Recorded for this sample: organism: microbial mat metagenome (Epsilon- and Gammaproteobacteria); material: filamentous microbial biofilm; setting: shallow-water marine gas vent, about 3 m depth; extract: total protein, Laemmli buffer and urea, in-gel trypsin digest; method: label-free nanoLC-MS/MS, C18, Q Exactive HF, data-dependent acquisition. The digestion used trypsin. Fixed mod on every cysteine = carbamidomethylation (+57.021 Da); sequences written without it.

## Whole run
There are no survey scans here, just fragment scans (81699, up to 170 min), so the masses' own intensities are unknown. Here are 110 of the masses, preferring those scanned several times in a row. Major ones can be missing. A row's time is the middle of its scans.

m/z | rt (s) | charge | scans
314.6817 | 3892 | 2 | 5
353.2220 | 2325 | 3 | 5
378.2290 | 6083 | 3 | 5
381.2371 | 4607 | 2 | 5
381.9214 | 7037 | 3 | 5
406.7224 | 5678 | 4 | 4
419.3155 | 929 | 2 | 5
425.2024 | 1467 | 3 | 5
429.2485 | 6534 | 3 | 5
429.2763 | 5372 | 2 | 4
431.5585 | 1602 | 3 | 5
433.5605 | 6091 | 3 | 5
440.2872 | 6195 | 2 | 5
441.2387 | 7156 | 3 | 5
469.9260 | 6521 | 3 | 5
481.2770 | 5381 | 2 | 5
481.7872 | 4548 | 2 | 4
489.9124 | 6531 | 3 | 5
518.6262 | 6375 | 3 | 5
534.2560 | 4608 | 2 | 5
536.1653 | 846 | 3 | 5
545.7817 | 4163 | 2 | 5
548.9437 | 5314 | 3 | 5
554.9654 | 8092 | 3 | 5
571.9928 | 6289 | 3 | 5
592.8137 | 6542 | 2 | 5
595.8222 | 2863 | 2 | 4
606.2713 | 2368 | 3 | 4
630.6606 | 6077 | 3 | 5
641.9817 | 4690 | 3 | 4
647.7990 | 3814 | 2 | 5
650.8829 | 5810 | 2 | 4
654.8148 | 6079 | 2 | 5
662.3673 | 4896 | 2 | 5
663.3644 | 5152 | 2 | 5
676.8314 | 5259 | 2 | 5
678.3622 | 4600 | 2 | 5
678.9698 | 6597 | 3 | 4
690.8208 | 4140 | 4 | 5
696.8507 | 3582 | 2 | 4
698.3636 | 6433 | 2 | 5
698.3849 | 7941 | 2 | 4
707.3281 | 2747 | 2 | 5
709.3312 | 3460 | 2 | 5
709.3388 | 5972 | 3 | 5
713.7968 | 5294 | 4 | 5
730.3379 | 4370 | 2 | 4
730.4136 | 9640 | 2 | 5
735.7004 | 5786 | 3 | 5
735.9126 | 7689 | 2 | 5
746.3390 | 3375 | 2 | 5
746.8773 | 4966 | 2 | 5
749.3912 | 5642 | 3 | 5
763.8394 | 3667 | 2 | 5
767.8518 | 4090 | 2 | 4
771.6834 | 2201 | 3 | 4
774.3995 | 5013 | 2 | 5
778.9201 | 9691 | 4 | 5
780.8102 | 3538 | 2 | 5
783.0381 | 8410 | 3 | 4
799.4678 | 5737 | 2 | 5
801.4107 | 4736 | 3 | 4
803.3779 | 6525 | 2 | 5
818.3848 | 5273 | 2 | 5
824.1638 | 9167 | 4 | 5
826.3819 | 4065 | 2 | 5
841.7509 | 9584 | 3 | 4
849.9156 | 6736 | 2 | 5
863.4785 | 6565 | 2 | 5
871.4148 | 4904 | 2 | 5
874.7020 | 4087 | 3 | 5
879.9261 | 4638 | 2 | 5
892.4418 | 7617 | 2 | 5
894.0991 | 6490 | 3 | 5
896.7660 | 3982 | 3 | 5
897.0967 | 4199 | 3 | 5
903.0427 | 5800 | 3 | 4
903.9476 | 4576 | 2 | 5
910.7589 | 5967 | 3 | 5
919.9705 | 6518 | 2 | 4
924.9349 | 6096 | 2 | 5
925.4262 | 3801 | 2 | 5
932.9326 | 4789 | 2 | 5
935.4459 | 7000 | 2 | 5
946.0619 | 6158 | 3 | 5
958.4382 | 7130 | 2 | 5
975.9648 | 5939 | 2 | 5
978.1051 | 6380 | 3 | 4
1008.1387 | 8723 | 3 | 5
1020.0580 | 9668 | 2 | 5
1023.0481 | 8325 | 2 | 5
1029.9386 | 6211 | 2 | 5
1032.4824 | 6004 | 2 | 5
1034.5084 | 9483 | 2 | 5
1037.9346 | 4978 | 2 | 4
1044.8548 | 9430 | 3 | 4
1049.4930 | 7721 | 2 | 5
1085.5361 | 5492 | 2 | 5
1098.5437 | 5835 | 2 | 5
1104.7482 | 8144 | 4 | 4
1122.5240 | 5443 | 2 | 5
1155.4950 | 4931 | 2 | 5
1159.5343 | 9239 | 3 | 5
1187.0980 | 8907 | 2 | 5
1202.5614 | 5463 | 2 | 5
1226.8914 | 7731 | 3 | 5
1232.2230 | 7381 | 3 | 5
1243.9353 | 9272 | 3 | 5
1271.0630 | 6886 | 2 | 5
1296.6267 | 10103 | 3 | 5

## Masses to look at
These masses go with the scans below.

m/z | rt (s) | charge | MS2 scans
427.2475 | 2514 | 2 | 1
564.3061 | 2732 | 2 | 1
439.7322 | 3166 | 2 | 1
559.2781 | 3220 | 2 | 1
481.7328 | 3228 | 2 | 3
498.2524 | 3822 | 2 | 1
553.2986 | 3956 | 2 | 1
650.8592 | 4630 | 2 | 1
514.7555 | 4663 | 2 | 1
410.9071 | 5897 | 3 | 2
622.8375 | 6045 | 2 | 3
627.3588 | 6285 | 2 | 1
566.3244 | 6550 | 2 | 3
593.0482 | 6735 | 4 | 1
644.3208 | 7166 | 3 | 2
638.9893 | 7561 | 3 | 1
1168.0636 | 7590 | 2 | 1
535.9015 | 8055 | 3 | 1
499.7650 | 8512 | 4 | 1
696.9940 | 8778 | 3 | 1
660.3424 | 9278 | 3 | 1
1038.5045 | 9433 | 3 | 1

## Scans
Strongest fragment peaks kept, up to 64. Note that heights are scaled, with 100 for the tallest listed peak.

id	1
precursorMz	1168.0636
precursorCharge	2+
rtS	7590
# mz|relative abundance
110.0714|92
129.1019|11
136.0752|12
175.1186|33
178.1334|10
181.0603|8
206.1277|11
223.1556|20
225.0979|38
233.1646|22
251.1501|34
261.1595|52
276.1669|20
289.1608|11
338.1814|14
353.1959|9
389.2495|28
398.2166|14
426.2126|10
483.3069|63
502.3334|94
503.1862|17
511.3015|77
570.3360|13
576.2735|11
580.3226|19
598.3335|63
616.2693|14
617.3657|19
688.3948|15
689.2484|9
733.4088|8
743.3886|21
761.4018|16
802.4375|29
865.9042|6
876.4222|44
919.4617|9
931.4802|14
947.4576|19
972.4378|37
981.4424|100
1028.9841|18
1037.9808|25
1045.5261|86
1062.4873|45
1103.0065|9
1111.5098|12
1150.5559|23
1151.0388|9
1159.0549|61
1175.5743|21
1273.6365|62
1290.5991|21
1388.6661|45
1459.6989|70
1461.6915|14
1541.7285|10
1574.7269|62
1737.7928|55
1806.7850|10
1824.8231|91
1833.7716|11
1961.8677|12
Best hit: LFLHSYDWRIDNENADILT
Probability correct: 85%
Ion assignments: 981.4424 (y16++) | 110.0714 (imm. H) | 1824.8231 (y15) | 511.3015 (b4) | 1459.6989 (y12) | 598.3335 (b5) | 483.3069 (a4) | 1273.6365 (y11) | 1574.7269 (y13) | 1159.0549 (precursor-H2O++) | 1737.7928 (y14) | 261.1595 (b2) | 1062.4873 (b8) | 876.4222 (b7) | 225.0979 (internal-HS) | 972.4378 (y16-H2O++) | 251.1501 (internal-LH) | 1037.9808 (y17++) | 233.1646 (a2) | 743.3886 (b6-H2O) | 223.1556 (internal-LH-CO) | 580.3226 (b5-H2O) | 1028.9841 (y17-H2O++) | 503.1862 (internal-HSYD) | 761.4018 (b6) | 338.1814 (internal-LHS) | 398.2166 (internal-FLH) | 570.3360 (a5) | 136.0752 (imm. Y) | 1961.8677 (y16) | 1111.5098 (y18++) | 1806.7850 (y15-H2O) | 1103.0065 (y18-NH3++)

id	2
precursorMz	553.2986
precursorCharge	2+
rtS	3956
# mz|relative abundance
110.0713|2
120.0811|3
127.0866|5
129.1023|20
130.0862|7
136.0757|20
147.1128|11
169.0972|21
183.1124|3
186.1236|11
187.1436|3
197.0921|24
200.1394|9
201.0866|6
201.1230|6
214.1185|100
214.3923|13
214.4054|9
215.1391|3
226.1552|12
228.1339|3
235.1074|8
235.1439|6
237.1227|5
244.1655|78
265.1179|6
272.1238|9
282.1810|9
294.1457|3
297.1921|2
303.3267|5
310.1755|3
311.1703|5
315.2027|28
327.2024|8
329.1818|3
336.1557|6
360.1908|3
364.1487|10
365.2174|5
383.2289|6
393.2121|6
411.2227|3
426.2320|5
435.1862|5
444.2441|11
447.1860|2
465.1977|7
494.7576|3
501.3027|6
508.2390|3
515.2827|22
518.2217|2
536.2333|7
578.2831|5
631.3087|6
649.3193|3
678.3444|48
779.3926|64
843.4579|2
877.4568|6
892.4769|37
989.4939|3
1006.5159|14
Best hit: VNLTYAEAPK
Probability correct: 99%
Ion assignments: 214.1185 (b2) | 244.1655 (y2) | 779.3926 (y7) | 678.3444 (y6) | 892.4769 (y8) | 315.2027 (y3) | 197.0921 (b2-NH3) | 515.2827 (y5) | 169.0972 (internal-AP) | 129.1023 (y1-H2O) | 136.0757 (imm. Y) | 1006.5159 (y9) | 226.1552 (y2-H2O) | 186.1236 (a2) | 147.1128 (y1) | 444.2441 (y4) | 364.1487 (internal-YAE) | 200.1394 (internal-NL-CO) | 272.1238 (internal-AEA) | 235.1074 (internal-YA) | 327.2024 (b3) | 465.1977 (internal-TYAE) | 130.0862 (y1-NH3) | 201.0866 (internal-AE) | 336.1557 (internal-TYA) | 265.1179 (internal-TY) | 237.1227 (internal-TY-CO) | 435.1862 (internal-YAEA) | 426.2320 (y4-H2O) | 311.1703 (internal-NLT-H2O) | 215.1391 (internal-LT) | 187.1436 (internal-LT-CO) | 228.1339 (internal-NL) | 411.2227 (b4-NH3) | 494.7576 (y9-H2O++) | 310.1755 (b3-NH3) | 989.4939 (y9-NH3) | 329.1818 (internal-NLT) | 297.1921 (y3-H2O)

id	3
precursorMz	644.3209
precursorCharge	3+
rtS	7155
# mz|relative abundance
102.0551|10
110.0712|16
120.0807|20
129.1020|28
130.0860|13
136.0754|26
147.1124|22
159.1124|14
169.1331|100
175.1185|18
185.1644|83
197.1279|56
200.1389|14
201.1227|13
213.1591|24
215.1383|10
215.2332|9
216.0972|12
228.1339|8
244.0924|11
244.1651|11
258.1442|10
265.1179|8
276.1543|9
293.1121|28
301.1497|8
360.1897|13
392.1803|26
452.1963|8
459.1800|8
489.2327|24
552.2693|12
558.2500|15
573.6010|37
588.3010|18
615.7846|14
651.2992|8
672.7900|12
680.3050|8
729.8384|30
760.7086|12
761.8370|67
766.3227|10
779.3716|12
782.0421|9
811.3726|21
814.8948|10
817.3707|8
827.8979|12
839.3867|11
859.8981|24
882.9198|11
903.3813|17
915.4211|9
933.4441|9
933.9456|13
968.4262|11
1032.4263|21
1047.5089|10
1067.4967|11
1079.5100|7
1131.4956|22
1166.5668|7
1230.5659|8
Best hit: LVPVYEVVEHDEM[Oxidation]VEK
Probability correct: 99%
Ion assignments: 185.1644 (a2) | 761.8370 (y12++) | 573.6010 (y14+++) | 729.8384 (y12-CH4SO++) | 129.1020 (y1-H2O) | 136.0754 (imm. Y) | 392.1803 (internal-VYE) | 489.2327 (internal-PVYE) | 213.1591 (b2) | 859.8981 (y14++) | 147.1124 (y1) | 1131.4956 (y9) | 811.3726 (y13++) | 1032.4263 (y8) | 588.3010 (internal-PVYEV) | 903.3813 (y7) | 110.0712 (imm. H) | 615.7846 (y10++) | 360.1897 (internal-PVY) | 130.0860 (y1-NH3) | 779.3716 (y13-CH4SO++) | 827.8979 (y14-CH4SO++) | 839.3867 (y7-CH4SO) | 1067.4967 (y9-CH4SO) | 968.4262 (y8-CH4SO) | 258.1442 (y2-H2O) | 102.0551 (imm. E) | 766.3227 (y6) | 276.1543 (y2) | 1230.5659 (y10) | 651.2992 (y5) | 452.1963 (y7++) | 680.3050 (y11++) | 1166.5668 (y10-CH4SO)

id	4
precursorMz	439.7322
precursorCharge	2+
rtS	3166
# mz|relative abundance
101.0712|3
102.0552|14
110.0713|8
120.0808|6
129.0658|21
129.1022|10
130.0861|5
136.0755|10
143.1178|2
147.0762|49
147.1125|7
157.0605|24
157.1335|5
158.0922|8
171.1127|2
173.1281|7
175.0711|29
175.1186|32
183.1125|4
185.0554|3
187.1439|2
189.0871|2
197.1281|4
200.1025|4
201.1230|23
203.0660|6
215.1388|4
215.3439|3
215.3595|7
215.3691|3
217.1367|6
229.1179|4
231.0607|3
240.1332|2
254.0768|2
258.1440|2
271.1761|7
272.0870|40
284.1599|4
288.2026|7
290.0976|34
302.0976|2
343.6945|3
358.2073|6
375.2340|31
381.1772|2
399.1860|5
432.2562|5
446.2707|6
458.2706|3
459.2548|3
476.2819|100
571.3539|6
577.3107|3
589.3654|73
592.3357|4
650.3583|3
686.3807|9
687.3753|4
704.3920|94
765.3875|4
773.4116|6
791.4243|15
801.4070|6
Best hit: SSDLTSLR
Probability correct: 99%
Ion assignments: 476.2819 (y4) | 704.3920 (y6) | 589.3654 (y5) | 147.0762 (a2) | 272.0870 (b3-H2O) | 290.0976 (b3) | 175.1186 (y1) | 375.2340 (y3) | 175.0711 (b2) | 157.0605 (b2-H2O) | 201.1230 (internal-SL) | 791.4243 (y7) | 686.3807 (y6-H2O) | 158.0922 (y1-NH3) | 271.1761 (y2-NH3) | 173.1281 (internal-SL-CO) | 288.2026 (y2) | 203.0660 (internal-SD) | 773.4116 (y7-H2O) | 358.2073 (y3-NH3) | 571.3539 (y5-H2O) | 183.1125 (internal-SL-H2O) | 229.1179 (internal-DL) | 215.1388 (internal-LT) | 197.1281 (internal-LT-H2O) | 459.2548 (y4-NH3) | 185.0554 (internal-SD-H2O) | 458.2706 (y4-H2O) | 343.6945 (y6-H2O++) | 189.0871 (internal-TS) | 187.1439 (internal-LT-CO)

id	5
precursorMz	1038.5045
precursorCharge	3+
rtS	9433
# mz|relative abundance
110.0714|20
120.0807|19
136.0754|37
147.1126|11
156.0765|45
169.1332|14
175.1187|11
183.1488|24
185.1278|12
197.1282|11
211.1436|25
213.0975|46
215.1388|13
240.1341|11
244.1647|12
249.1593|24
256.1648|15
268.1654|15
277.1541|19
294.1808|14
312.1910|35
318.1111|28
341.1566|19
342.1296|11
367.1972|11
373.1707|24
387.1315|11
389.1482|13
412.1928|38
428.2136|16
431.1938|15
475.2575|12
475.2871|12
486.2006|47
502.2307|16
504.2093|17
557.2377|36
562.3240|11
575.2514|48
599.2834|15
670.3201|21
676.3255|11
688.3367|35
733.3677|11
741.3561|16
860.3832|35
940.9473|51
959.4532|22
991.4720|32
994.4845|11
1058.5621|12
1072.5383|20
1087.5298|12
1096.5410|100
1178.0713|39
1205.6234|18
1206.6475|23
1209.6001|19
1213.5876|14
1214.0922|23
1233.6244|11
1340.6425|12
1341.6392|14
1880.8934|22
Best hit: ASVDMAIAYPITPQSEVMHLVGDIYAQGH
Probability correct: 99%
Ion assignments: 1096.5410 (y20++) | 940.9473 (y17++) | 575.2514 (b6) | 486.2006 (b5-H2O) | 213.0975 (y2) | 156.0765 (y1) | 1178.0713 (y21++) | 412.1928 (y4) | 136.0754 (imm. Y) | 557.2377 (b6-H2O) | 312.1910 (internal-PIT) | 688.3367 (b7) | 860.3832 (y8) | 991.4720 (y18++) | 318.1111 (internal-DMA) | 211.1436 (internal-PI) | 249.1593 (internal-IY-CO) | 183.1488 (internal-PI-CO) | 373.1707 (b4) | 1214.0922 (b23++ isotope) | 1880.8934 (y17) | 959.4532 (y9) | 670.3201 (b7-H2O) | 110.0714 (imm. H) | 1072.5383 (y10) | 341.1566 (y3) | 1209.6001 (y11) | 277.1541 (internal-IY) | 1205.6234 (a12) | 504.2093 (b5) | 741.3561 (b8-H2O) | 431.1938 (internal-DMAI) | 256.1648 (internal-AIA) | 1341.6392 (y12 isotope) | 1213.5876 (b23++) | 294.1808 (internal-PIT-H2O) | 215.1388 (internal-IT) | 1340.6425 (y12) | 185.1278 (internal-AI) | 1087.5298 (y20-H2O++) | 475.2575 (internal-YPIT) | 197.1282 (internal-IT-H2O) | 1233.6244 (b12) | 240.1341 (b3-H2O)

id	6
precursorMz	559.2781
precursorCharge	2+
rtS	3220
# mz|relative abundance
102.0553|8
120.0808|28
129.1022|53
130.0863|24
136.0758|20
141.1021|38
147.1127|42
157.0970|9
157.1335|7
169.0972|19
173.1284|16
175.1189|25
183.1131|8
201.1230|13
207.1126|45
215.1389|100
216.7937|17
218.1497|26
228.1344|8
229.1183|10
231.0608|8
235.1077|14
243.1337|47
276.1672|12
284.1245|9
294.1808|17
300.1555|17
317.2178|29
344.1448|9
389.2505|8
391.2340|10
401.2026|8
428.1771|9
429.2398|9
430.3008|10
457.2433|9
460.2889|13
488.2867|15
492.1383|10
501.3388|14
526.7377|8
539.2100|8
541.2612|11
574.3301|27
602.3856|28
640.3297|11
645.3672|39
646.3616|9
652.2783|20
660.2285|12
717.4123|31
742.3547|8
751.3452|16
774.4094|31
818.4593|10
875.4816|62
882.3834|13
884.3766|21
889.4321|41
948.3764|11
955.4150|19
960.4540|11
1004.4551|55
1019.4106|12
Best hit: LN[Deamidated]DEANALTR
Probability correct: 99%
Ion assignments: 1004.4551 (y9) | 889.4321 (y8) | 645.3672 (y6) | 774.4094 (y7) | 574.3301 (y5) | 175.1189 (y1) | 201.1230 (a2) | 460.2889 (y4) | 276.1672 (y2) | 229.1183 (b2) | 344.1448 (b3) | 102.0553 (imm. E) | 389.2505 (y3)

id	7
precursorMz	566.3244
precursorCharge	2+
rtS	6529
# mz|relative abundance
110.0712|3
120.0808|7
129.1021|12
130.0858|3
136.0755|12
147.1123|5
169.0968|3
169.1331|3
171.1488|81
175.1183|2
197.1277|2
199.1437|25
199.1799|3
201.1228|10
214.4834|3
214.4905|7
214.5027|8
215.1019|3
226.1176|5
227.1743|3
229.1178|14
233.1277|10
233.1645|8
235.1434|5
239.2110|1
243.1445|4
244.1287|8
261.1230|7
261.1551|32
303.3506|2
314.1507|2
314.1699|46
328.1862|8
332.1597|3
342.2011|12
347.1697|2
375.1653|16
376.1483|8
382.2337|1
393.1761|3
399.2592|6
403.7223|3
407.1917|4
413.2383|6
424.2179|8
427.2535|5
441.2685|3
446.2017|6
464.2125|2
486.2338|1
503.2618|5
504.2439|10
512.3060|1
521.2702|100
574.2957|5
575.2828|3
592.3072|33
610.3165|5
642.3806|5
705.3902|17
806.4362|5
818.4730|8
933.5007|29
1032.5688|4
Best hit: VVDLLAPYNK
Probability correct: 99%
Ion assignments: 521.2702 (y4) | 171.1488 (a2) | 314.1699 (b3) | 592.3072 (y5) | 261.1551 (y2) | 933.5007 (y8) | 199.1437 (b2) | 705.3902 (y6) | 375.1653 (internal-PYN) | 229.1178 (internal-DL) | 342.2011 (internal-DLL) | 129.1021 (y1-H2O) | 136.0755 (imm. Y) | 201.1228 (internal-DL-CO) | 504.2439 (y4-NH3) | 233.1277 (internal-PY-CO) | 244.1287 (y2-NH3) | 424.2179 (y3) | 328.1862 (internal-VDL) | 818.4730 (y7) | 261.1230 (internal-PY) | 413.2383 (internal-DLLA) | 399.2592 (a4) | 446.2017 (internal-APYN) | 147.1123 (y1) | 503.2618 (y4-H2O) | 427.2535 (b4) | 1032.5688 (y9) | 243.1445 (y2-H2O) | 407.1917 (y3-NH3) | 215.1019 (internal-VD) | 575.2828 (y5-NH3) | 169.0968 (internal-AP) | 130.0858 (y1-NH3) | 227.1743 (internal-LL) | 332.1597 (internal-APY) | 199.1799 (internal-LL-CO) | 441.2685 (internal-VDLL)

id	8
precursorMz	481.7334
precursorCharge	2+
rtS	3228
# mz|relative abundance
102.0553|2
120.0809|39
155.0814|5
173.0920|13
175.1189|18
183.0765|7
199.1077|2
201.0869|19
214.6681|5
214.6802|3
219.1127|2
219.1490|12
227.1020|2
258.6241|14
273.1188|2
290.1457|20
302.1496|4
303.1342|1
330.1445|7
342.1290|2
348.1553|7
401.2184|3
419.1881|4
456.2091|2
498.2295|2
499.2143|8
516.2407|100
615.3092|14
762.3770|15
Best hit: EAFVPEDR
Probability correct: 99%
Ion assignments: 516.2407 (y4) | 120.0809 (imm. F) | 290.1457 (y2) | 201.0869 (b2) | 175.1189 (y1) | 762.3770 (y6) | 258.6241 (y4++) | 615.3092 (y5) | 173.0920 (a2) | 499.2143 (y4-NH3) | 183.0765 (b2-H2O) | 330.1445 (b3-H2O) | 348.1553 (b3) | 419.1881 (y3) | 342.1290 (internal-PED) | 219.1127 (internal-AF) | 227.1020 (internal-PE) | 273.1188 (y2-NH3) | 498.2295 (y4-H2O) | 199.1077 (internal-PE-CO) | 102.0553 (a1)

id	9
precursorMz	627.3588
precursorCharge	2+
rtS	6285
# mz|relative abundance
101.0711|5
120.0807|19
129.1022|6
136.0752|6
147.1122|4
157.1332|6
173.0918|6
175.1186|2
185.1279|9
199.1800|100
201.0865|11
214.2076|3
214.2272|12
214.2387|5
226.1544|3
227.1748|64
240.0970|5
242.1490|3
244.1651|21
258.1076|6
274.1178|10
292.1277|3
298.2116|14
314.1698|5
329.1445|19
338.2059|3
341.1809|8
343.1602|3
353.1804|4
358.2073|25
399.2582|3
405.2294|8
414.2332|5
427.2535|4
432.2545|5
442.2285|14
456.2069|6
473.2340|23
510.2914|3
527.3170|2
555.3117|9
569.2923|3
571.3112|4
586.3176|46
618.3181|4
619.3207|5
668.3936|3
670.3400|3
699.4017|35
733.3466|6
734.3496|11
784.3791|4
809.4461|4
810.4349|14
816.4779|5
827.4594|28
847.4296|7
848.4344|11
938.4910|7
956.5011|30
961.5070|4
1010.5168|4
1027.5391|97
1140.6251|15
Best hit: ILAEQILDNPK
Probability correct: 99%
Ion assignments: 199.1800 (a2) | 1027.5391 (y9) | 227.1748 (b2) | 586.3176 (y5) | 699.4017 (y6) | 956.5011 (y8) | 827.4594 (y7) | 358.2073 (y3) | 473.2340 (y4) | 244.1651 (y2) | 329.1445 (internal-AEQ) | 1140.6251 (y10) | 810.4349 (y7-NH3) | 298.2116 (b3) | 442.2285 (internal-LAEQ) | 201.0865 (internal-AE) | 555.3117 (b5) | 185.1279 (internal-LA) | 341.1809 (y3-NH3) | 405.2294 (y7-H2O++) | 938.4910 (y8-H2O) | 129.1022 (y1-H2O) | 258.1076 (internal-EQ) | 157.1332 (internal-LA-CO) | 173.0918 (internal-AE-CO) | 456.2069 (y4-NH3) | 314.1698 (internal-LAE) | 414.2332 (y7++) | 101.0711 (imm. Q) | 240.0970 (internal-EQ-H2O) | 147.1122 (y1) | 1010.5168 (y9-NH3) | 809.4461 (y7-H2O) | 427.2535 (b4) | 668.3936 (b6) | 226.1544 (y2-H2O) | 399.2582 (a4) | 242.1490 (internal-QI) | 569.2923 (y5-NH3) | 343.1602 (internal-LDN) | 527.3170 (a5)
Likely co-fragmented peptide: GSFLIDADGTVR/2 at m/z 625.82, with 175.1186 (y1) | 292.1277 (b3) | 432.2545 (y4) | 618.3181 (y6) | 733.3466 (y7)

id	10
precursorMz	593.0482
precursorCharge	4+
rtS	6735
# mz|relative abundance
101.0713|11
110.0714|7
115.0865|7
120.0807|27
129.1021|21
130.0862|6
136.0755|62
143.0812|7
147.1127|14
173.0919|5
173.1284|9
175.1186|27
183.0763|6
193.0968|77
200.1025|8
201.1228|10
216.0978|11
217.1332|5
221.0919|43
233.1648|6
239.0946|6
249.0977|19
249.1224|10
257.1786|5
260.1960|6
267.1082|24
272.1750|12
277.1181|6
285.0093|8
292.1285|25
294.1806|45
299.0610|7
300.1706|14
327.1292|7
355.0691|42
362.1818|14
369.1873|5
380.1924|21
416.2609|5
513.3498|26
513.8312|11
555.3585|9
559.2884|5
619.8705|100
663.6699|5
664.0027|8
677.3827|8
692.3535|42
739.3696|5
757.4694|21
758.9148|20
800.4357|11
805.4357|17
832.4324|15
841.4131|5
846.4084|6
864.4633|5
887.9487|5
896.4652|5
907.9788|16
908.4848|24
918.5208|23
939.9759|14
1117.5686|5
Best hit: GYGTQSQMYDPDRIPFPLKR
Probability correct: 90%
Ion assignments: 619.8705 (y10++) | 193.0968 (a2) | 136.0755 (imm. Y) | 221.0919 (b2) | 120.0807 (imm. F) | 175.1186 (y1) | 513.3498 (y4) | 757.4694 (y6) | 758.9148 (y12++) | 101.0713 (imm. Q) | 513.8312 (y8++) | 216.0978 (internal-QS) | 677.3827 (y11++) | 257.1786 (y4++) | 369.1873 (internal-PDR)

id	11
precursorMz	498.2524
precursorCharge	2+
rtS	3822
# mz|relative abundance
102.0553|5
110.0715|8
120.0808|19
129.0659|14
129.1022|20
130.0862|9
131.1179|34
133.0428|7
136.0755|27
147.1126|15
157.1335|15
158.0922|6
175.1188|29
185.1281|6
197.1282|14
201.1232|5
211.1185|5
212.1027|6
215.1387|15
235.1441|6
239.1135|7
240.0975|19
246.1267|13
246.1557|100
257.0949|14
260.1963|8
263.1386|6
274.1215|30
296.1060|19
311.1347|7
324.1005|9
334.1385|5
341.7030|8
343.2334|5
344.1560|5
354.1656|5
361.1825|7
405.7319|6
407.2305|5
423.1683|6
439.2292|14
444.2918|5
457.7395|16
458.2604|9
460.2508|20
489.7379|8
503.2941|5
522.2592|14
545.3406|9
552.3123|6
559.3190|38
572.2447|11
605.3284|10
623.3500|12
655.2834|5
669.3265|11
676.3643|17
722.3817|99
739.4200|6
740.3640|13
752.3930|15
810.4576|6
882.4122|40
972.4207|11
Best hit: ICYVVDAR
Probability correct: 99%
Ion assignments: 246.1557 (y2) | 722.3817 (y6) | 882.4122 (y7) | 559.3190 (y5) | 274.1215 (b2) | 175.1188 (y1) | 136.0755 (imm. Y) | 460.2508 (y4) | 296.1060 (internal-CY-CO) | 246.1267 (a2) | 324.1005 (internal-CY) | 489.7379 (precursor-NH3++) | 133.0428 (imm. C(cam)) | 361.1825 (y3) | 423.1683 (internal-CYV) | 158.0922 (y1-NH3) | 235.1441 (internal-YV-CO) | 263.1386 (internal-YV) | 344.1560 (y3-NH3)

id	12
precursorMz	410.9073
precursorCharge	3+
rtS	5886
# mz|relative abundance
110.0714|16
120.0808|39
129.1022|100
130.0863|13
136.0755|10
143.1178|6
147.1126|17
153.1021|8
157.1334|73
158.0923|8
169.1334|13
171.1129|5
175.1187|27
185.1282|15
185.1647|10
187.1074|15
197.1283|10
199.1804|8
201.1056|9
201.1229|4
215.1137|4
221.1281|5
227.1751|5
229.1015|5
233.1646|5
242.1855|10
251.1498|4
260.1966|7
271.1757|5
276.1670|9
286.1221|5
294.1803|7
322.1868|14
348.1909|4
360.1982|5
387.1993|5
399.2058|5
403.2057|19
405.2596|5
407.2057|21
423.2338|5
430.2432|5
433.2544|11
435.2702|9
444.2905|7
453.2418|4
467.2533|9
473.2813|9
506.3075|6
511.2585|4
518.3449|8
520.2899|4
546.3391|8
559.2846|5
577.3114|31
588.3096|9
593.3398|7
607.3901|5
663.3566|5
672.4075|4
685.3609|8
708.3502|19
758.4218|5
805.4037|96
Best hit: AILKPMGLMTR
Probability correct: 99%
Ion assignments: 805.4037 (y7) | 157.1334 (a2) | 577.3114 (y5) | 175.1187 (y1) | 407.2057 (y3) | 708.3502 (y6) | 403.2057 (y7++) | 185.1282 (b2) | 467.2533 (y8++) | 276.1670 (y2) | 158.0923 (y1-NH3) | 399.2058 (internal-PMGL) | 286.1221 (internal-PMG) | 520.2899 (y4)

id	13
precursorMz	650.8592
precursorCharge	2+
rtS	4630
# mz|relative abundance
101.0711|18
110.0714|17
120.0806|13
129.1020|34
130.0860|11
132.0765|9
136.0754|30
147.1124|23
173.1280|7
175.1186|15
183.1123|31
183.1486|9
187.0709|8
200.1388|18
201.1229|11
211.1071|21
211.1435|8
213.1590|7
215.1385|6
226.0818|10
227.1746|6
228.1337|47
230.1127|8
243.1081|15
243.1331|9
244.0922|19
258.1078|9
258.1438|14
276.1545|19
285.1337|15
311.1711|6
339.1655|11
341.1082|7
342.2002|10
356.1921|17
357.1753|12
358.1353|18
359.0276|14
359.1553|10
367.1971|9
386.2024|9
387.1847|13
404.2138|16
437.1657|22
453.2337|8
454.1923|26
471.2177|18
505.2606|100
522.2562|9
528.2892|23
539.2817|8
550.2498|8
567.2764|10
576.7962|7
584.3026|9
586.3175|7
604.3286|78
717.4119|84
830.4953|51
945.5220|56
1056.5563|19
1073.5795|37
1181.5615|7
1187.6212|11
Best hit: LNQDLLSAVEAK
Probability correct: 98%
Ion assignments: 717.4119 (y7) | 604.3286 (y6) | 945.5220 (y9) | 830.4953 (y8) | 228.1337 (b2) | 1073.5795 (y10) | 129.1020 (y1-H2O) | 454.1923 (b4-NH3) | 147.1124 (y1) | 528.2892 (y10-H2O++) | 211.1071 (b2-NH3) | 244.0922 (internal-QD) | 1056.5563 (y10-NH3) | 471.2177 (b4) | 358.1353 (internal-NQD) | 200.1388 (a2) | 101.0711 (imm. Q) | 356.1921 (b3) | 243.1081 (internal-NQ) | 258.1438 (internal-SAV) | 387.1847 (internal-SAVE) | 357.1753 (internal-QDL) | 130.0860 (y1-NH3) | 339.1655 (b3-NH3) | 1187.6212 (y11) | 201.1229 (y2-NH3) | 342.2002 (internal-DLL) | 567.2764 (b5-NH3) | 584.3026 (b5) | 586.3175 (y6-H2O) | 227.1746 (internal-LL)

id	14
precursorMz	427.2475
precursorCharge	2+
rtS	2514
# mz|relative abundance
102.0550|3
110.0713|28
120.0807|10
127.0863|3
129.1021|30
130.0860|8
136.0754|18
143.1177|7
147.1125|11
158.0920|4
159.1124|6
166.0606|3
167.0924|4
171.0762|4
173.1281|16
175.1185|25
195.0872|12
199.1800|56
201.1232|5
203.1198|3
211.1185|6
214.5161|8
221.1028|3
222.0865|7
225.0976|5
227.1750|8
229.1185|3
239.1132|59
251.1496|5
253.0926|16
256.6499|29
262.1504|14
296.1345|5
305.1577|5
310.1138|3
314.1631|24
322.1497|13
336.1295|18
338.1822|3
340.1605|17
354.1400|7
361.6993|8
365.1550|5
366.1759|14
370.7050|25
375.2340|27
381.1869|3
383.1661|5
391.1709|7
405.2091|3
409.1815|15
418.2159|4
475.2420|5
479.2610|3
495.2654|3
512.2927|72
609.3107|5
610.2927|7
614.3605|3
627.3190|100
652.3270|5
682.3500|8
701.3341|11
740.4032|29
Best hit: ILDHLSR
Probability correct: 95%
Ion assignments: 627.3190 (y5) | 512.2927 (y4) | 199.1800 (a2) | 256.6499 (y4++) | 740.4032 (y6) | 110.0713 (imm. H) | 375.2340 (y3) | 175.1185 (y1) | 370.7050 (y6++) | 314.1631 (y5++) | 253.0926 (internal-DH) | 173.1281 (internal-LS-CO) | 366.1759 (internal-LDH) | 262.1504 (y2) | 361.6993 (y6-H2O++) | 227.1750 (b2) | 610.2927 (y5-NH3) | 225.0976 (internal-DH-CO) | 305.1577 (y5-H2O++) | 201.1232 (internal-LS) | 251.1496 (internal-HL) | 609.3107 (y5-H2O) | 158.0920 (y1-NH3) | 495.2654 (y4-NH3) | 229.1185 (internal-LD) | 338.1822 (internal-HLS) | 479.2610 (b4)

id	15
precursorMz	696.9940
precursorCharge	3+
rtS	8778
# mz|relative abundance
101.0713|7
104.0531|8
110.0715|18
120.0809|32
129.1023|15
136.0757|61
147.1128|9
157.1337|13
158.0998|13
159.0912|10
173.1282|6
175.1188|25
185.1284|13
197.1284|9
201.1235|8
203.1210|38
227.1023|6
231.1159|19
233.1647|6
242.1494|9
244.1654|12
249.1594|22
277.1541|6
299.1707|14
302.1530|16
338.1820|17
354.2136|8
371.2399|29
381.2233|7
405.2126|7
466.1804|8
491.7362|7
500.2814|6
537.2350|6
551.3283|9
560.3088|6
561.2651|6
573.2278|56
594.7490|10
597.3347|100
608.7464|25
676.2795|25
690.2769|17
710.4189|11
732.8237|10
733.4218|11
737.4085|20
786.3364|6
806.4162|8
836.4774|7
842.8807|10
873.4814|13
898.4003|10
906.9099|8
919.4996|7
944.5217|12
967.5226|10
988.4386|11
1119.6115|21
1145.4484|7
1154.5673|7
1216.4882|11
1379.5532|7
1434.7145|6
Best hit: IYELMNAVDEYIPEPVR + a potassium ion in place of a proton (+37.956 Da) (site open)
Probability correct: 90%
Ion assignments: 597.3347 (y5) | 136.0757 (imm. Y) | 371.2399 (y3) | 175.1188 (y1) | 249.1594 (a2) | 299.1707 (y5++) | 873.4814 (y7) | 710.4189 (y6) | 988.4386 (y16++) | 1216.4882 (b10) | 898.4003 (y15-NH3++) | 104.0531 (imm. M) | 354.2136 (y3-NH3) | 906.9099 (y15++) | 1379.5532 (b11) | 277.1541 (b2) | 500.2814 (y4)

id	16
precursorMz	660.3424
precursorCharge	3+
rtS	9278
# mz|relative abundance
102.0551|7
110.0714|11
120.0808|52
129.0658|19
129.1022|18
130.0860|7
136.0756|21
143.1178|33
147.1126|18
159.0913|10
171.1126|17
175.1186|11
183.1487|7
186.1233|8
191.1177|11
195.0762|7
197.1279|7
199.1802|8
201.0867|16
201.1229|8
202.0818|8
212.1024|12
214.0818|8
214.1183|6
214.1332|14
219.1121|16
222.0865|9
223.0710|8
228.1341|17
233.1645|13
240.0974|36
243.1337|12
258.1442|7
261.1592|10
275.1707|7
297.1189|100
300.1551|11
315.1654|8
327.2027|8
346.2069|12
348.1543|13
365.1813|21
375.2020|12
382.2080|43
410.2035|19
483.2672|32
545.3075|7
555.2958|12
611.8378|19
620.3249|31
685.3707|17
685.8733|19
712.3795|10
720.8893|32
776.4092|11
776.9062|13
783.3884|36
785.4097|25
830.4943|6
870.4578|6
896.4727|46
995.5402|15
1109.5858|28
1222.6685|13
Best hit: [Gln->pyro-Glu]-QQGLEAFLNVLYHHAQK
Probability correct: 50%
Runners-up: [Gln->pyro-Glu]-QQGLEAFLNVIYHHAQK - 50%
Ion assignments (first sequence): 297.1189 (b3) | 120.0808 (imm. F) | 896.4727 (y7) | 382.2080 (a4) | 240.0974 (b2) | 783.3884 (y6) | 143.1178 (internal-GL-CO) | 720.8893 (y12++) | 483.2672 (y4) | 620.3249 (y5) | 1109.5858 (y9) | 785.4097 (y13++) | 136.0756 (imm. Y) | 685.8733 (y11++ isotope) | 410.2035 (b4) | 611.8378 (y10++) | 147.1126 (y1) | 129.1022 (y1-H2O) | 228.1341 (internal-LN) | 685.3707 (y11++) | 171.1126 (internal-GL) | 201.0867 (internal-EA) | 219.1121 (internal-AF) | 995.5402 (y8) | 348.1543 (internal-EAF) | 233.1645 (internal-FL-CO) | 1222.6685 (y10) | 776.9062 (y13-H2O++ isotope) | 212.1024 (a2) | 555.2958 (y9++) | 243.1337 (internal-LE) | 375.2020 (internal-FLN) | 346.2069 (y3) | 776.4092 (y13-H2O++) | 191.1177 (internal-AF-CO) | 110.0714 (imm. H) | 300.1551 (internal-GLE) | 261.1592 (internal-FL) | 712.3795 (y12-NH3++) | 222.0865 (b2-H2O) | 223.0710 (b2-NH3) | 186.1233 (internal-NV-CO) | 327.2027 (internal-LNV) | 130.0860 (y1-NH3) | 275.1707 (y2) | 258.1442 (y2-NH3) | 102.0551 (imm. E) | 214.1183 (internal-NV) | 870.4578 (y15++)

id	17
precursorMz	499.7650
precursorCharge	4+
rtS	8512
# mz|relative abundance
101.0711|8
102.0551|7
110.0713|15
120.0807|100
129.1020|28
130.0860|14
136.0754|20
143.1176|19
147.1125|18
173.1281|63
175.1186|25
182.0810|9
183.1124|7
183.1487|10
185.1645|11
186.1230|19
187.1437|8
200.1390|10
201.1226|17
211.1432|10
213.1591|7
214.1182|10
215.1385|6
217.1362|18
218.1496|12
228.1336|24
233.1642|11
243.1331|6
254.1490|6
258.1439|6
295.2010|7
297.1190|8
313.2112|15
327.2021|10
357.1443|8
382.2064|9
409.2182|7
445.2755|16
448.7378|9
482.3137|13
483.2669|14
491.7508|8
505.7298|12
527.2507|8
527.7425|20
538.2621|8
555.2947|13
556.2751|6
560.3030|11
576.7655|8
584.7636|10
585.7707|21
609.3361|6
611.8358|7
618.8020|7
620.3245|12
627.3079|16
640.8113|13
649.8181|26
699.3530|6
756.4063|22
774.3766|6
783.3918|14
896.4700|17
Best hit: QQGLEAFLNVLYHHAQK
Probability correct: 50%
Runners-up: QQGLEAFLNVIYHHAQK - 50%
Ion assignments (first sequence): 120.0807 (imm. F) | 129.1020 (y1-H2O) | 136.0754 (imm. Y) | 147.1125 (y1) | 896.4700 (y7) | 627.3079 (b6) | 110.0713 (imm. H) | 483.2669 (y4) | 783.3918 (y6) | 130.0860 (y1-NH3) | 555.2947 (y9++) | 620.3245 (y5) | 327.2021 (internal-LNV) | 448.7378 (y7++) | 297.1190 (b3-NH3) | 538.2621 (b5-H2O) | 101.0711 (a1) | 102.0551 (imm. E) | 409.2182 (b4-H2O) | 611.8358 (y10++) | 774.3766 (b7) | 258.1439 (y2-NH3) | 556.2751 (b5)

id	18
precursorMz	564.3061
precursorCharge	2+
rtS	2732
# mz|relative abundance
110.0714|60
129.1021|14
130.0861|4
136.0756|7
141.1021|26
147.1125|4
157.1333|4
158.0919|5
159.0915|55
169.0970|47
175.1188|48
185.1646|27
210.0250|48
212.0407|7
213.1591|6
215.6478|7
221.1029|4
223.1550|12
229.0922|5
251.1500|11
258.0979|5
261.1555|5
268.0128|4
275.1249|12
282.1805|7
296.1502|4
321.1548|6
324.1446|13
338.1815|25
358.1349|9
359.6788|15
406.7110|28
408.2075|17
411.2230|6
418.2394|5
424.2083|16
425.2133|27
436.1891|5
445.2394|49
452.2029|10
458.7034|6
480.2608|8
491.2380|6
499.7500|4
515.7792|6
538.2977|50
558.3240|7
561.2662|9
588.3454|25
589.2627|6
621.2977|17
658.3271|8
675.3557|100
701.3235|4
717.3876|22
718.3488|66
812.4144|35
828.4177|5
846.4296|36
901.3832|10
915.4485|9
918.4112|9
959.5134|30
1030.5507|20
Best hit: PAIEEGIKDR
Probability correct: 90%
Ion assignments: 175.1188 (y1) | 169.0970 (b2) | 846.4296 (y7) | 959.5134 (y8) | 141.1021 (a2) | 588.3454 (y5) | 717.3876 (y6) | 1030.5507 (y9) | 480.2608 (y8++) | 282.1805 (b3) | 515.7792 (y9++) | 411.2230 (b4) | 158.0919 (y1-NH3) | 828.4177 (y7-H2O) | 418.2394 (y3)
Likely co-fragmented peptide: GAWHHISYR/2 at m/z 563.78, with 338.1815 (y2) | 425.2133 (y3) | 452.2029 (b4) | 538.2977 (y4) | 589.2627 (b5) | 675.3557 (y5) | 812.4144 (y6)

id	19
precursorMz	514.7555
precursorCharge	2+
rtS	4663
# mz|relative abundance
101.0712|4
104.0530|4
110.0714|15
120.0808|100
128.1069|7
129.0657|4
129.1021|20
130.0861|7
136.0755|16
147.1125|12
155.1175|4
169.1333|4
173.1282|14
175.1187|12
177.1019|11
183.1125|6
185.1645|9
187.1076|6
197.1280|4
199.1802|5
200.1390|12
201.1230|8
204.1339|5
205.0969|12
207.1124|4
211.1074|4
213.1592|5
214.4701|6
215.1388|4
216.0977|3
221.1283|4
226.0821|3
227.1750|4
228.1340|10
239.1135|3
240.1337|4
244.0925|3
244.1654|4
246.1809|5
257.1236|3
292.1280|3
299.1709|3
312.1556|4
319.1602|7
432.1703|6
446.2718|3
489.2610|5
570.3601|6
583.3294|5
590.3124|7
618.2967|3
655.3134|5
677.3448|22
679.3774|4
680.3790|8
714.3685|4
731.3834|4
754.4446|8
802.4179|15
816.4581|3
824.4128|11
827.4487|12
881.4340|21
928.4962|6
Best hit: FGFTSNEVK
Probability correct: 90%
Ion assignments: 120.0808 (imm. F) | 677.3448 (y6) | 881.4340 (y8) | 129.1021 (y1-H2O) | 147.1125 (y1) | 205.0969 (b2) | 177.1019 (a2) | 824.4128 (y7) | 130.0861 (y1-NH3) | 432.1703 (internal-TSNE) | 246.1809 (y2) | 489.2610 (y4)

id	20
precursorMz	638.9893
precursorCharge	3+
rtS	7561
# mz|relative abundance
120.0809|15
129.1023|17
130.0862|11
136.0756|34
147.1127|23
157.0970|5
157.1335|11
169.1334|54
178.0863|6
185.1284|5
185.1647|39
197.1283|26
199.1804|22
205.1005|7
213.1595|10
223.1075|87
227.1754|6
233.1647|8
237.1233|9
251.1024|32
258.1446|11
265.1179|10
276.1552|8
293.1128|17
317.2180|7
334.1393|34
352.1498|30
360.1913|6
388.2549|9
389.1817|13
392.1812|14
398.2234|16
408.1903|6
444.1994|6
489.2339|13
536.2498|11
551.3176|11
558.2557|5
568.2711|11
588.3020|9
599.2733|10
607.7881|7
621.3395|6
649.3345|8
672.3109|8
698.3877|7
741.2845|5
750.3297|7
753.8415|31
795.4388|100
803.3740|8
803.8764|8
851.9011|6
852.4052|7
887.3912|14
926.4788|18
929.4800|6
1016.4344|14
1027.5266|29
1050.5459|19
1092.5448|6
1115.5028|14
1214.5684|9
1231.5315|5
Against scan 3, the neutral mass is about 15.99 Da lighter. The peaks in common include that scan's b2, y1 and y2. Moved by the same mass, divided by the ion's charge: that scan's y6 to 750.3297, y7 to 887.3912, y7++ to 444.1994, y8 to 1016.4344, y9 to 1115.5028.
Best hit: LVPVYEVVEHDEMVEK
Probability correct: 99%
Ion assignments: 185.1647 (a2) | 136.0756 (imm. Y) | 753.8415 (y12++) | 147.1127 (y1) | 129.1023 (y1-H2O) | 392.1812 (internal-VYE) | 1115.5028 (y9) | 1016.4344 (y8) | 887.3912 (y7) | 489.2339 (y4-NH3) | 568.2711 (y14+++) | 130.0862 (y1-NH3) | 258.1446 (y2-H2O) | 213.1595 (b2) | 599.2733 (y10-NH3++) | 1214.5684 (y10) | 588.3020 (internal-PVYEV) | 276.1552 (y2) | 803.8764 (y13++ isotope) | 803.3740 (y13++) | 672.3109 (y11++) | 750.3297 (y6) | 607.7881 (y10++) | 852.4052 (y14++ isotope) | 360.1913 (internal-PVY) | 444.1994 (y7++) | 851.9011 (y14++) | 558.2557 (y9++)

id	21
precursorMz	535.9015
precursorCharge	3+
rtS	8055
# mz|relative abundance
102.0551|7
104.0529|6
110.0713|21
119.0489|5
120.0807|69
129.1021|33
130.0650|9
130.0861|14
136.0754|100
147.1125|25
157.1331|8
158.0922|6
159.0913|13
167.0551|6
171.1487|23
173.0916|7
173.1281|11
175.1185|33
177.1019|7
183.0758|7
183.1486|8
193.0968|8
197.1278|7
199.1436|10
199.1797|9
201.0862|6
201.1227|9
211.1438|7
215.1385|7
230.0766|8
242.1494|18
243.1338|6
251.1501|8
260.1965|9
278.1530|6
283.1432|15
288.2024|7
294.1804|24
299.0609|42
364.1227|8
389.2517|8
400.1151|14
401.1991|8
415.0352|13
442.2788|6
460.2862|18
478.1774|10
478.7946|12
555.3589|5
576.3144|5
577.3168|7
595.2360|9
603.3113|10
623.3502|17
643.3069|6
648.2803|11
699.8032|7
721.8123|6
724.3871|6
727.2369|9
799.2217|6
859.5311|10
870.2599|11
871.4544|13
Best hit: YFGYDDAIYATLR with a calcium ion in place of two protons (+37.947 Da) (unlocalised)
Probability correct: 90%
Ion assignments: 136.0754 (imm. Y) | 120.0807 (imm. F) | 175.1185 (y1) | 460.2862 (y4) | 623.3502 (y5) | 283.1432 (a2) | 648.2803 (y11++) | 870.2599 (b7) | 389.2517 (y3) | 288.2024 (y2) | 799.2217 (b6) | 442.2788 (y4-H2O) | 158.0922 (y1-NH3) | 721.8123 (y12++)

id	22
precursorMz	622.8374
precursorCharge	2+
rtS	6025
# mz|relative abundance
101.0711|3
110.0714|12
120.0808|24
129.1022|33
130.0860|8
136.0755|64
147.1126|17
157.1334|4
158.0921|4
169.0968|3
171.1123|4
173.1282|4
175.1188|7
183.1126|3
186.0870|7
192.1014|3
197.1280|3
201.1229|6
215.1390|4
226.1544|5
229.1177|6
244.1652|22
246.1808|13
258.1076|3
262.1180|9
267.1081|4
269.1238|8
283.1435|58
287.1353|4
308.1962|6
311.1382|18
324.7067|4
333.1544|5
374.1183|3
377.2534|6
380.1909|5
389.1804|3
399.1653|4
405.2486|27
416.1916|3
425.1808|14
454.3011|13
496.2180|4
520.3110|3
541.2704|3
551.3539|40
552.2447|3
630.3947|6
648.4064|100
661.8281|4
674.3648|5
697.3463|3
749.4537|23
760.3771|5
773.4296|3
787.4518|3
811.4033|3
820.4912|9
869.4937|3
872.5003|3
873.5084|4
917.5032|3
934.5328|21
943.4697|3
Best hit: YFNATPPPLPK
Probability correct: 99%
Ion assignments: 648.4064 (y6) | 136.0755 (imm. Y) | 283.1435 (a2) | 551.3539 (y5) | 129.1022 (y1-H2O) | 405.2486 (internal-PPPL) | 120.0808 (imm. F) | 749.4537 (y7) | 244.1652 (y2) | 934.5328 (y9) | 311.1382 (b2) | 147.1126 (y1) | 425.1808 (b3) | 454.3011 (y4) | 820.4912 (y8) | 262.1180 (internal-FN) | 130.0860 (y1-NH3) | 269.1238 (internal-NAT-H2O) | 186.0870 (internal-NA) | 308.1962 (internal-PPL) | 333.1544 (internal-FNA) | 226.1544 (y2-H2O) | 496.2180 (b4) | 158.0921 (internal-NA-CO) | 324.7067 (y6++) | 287.1353 (internal-NAT) | 917.5032 (y9-NH3)

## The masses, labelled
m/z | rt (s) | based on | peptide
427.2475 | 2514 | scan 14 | ILDHLSR
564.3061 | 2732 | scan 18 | PAIEEGIKDR
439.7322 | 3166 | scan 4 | SSDLTSLR
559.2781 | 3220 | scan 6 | LN[Deamidated]DEANALTR
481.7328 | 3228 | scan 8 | EAFVPEDR
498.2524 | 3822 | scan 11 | ICYVVDAR
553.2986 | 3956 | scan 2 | VNLTYAEAPK
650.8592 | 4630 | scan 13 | LNQDLLSAVEAK
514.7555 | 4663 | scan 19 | FGFTSNEVK
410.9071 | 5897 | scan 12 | AILKPMGLMTR
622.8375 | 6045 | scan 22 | YFNATPPPLPK
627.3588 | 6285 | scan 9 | ILAEQILDNPK
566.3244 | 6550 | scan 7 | VVDLLAPYNK
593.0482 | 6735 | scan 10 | GYGTQSQMYDPDRIPFPLKR
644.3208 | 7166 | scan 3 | LVPVYEVVEHDEM[Oxidation]VEK
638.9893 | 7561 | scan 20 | LVPVYEVVEHDEMVEK
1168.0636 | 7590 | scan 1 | LFLHSYDWRIDNENADILT
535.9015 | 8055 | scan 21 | YFGYDDAIYATLR + a calcium ion in place of two protons (+37.947 Da) (site open)
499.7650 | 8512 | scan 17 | QQGLEAFLNVLYHHAQK (I or L uncertain)
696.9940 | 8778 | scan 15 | IYELMNAVDEYIPEPVR + a potassium ion in place of a proton (+37.956 Da) (site open)
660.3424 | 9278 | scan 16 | [Gln->pyro-Glu]-QQGLEAFLNVLYHHAQK (I or L uncertain)
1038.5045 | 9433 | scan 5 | ASVDMAIAYPITPQSEVMHLVGDIYAQGH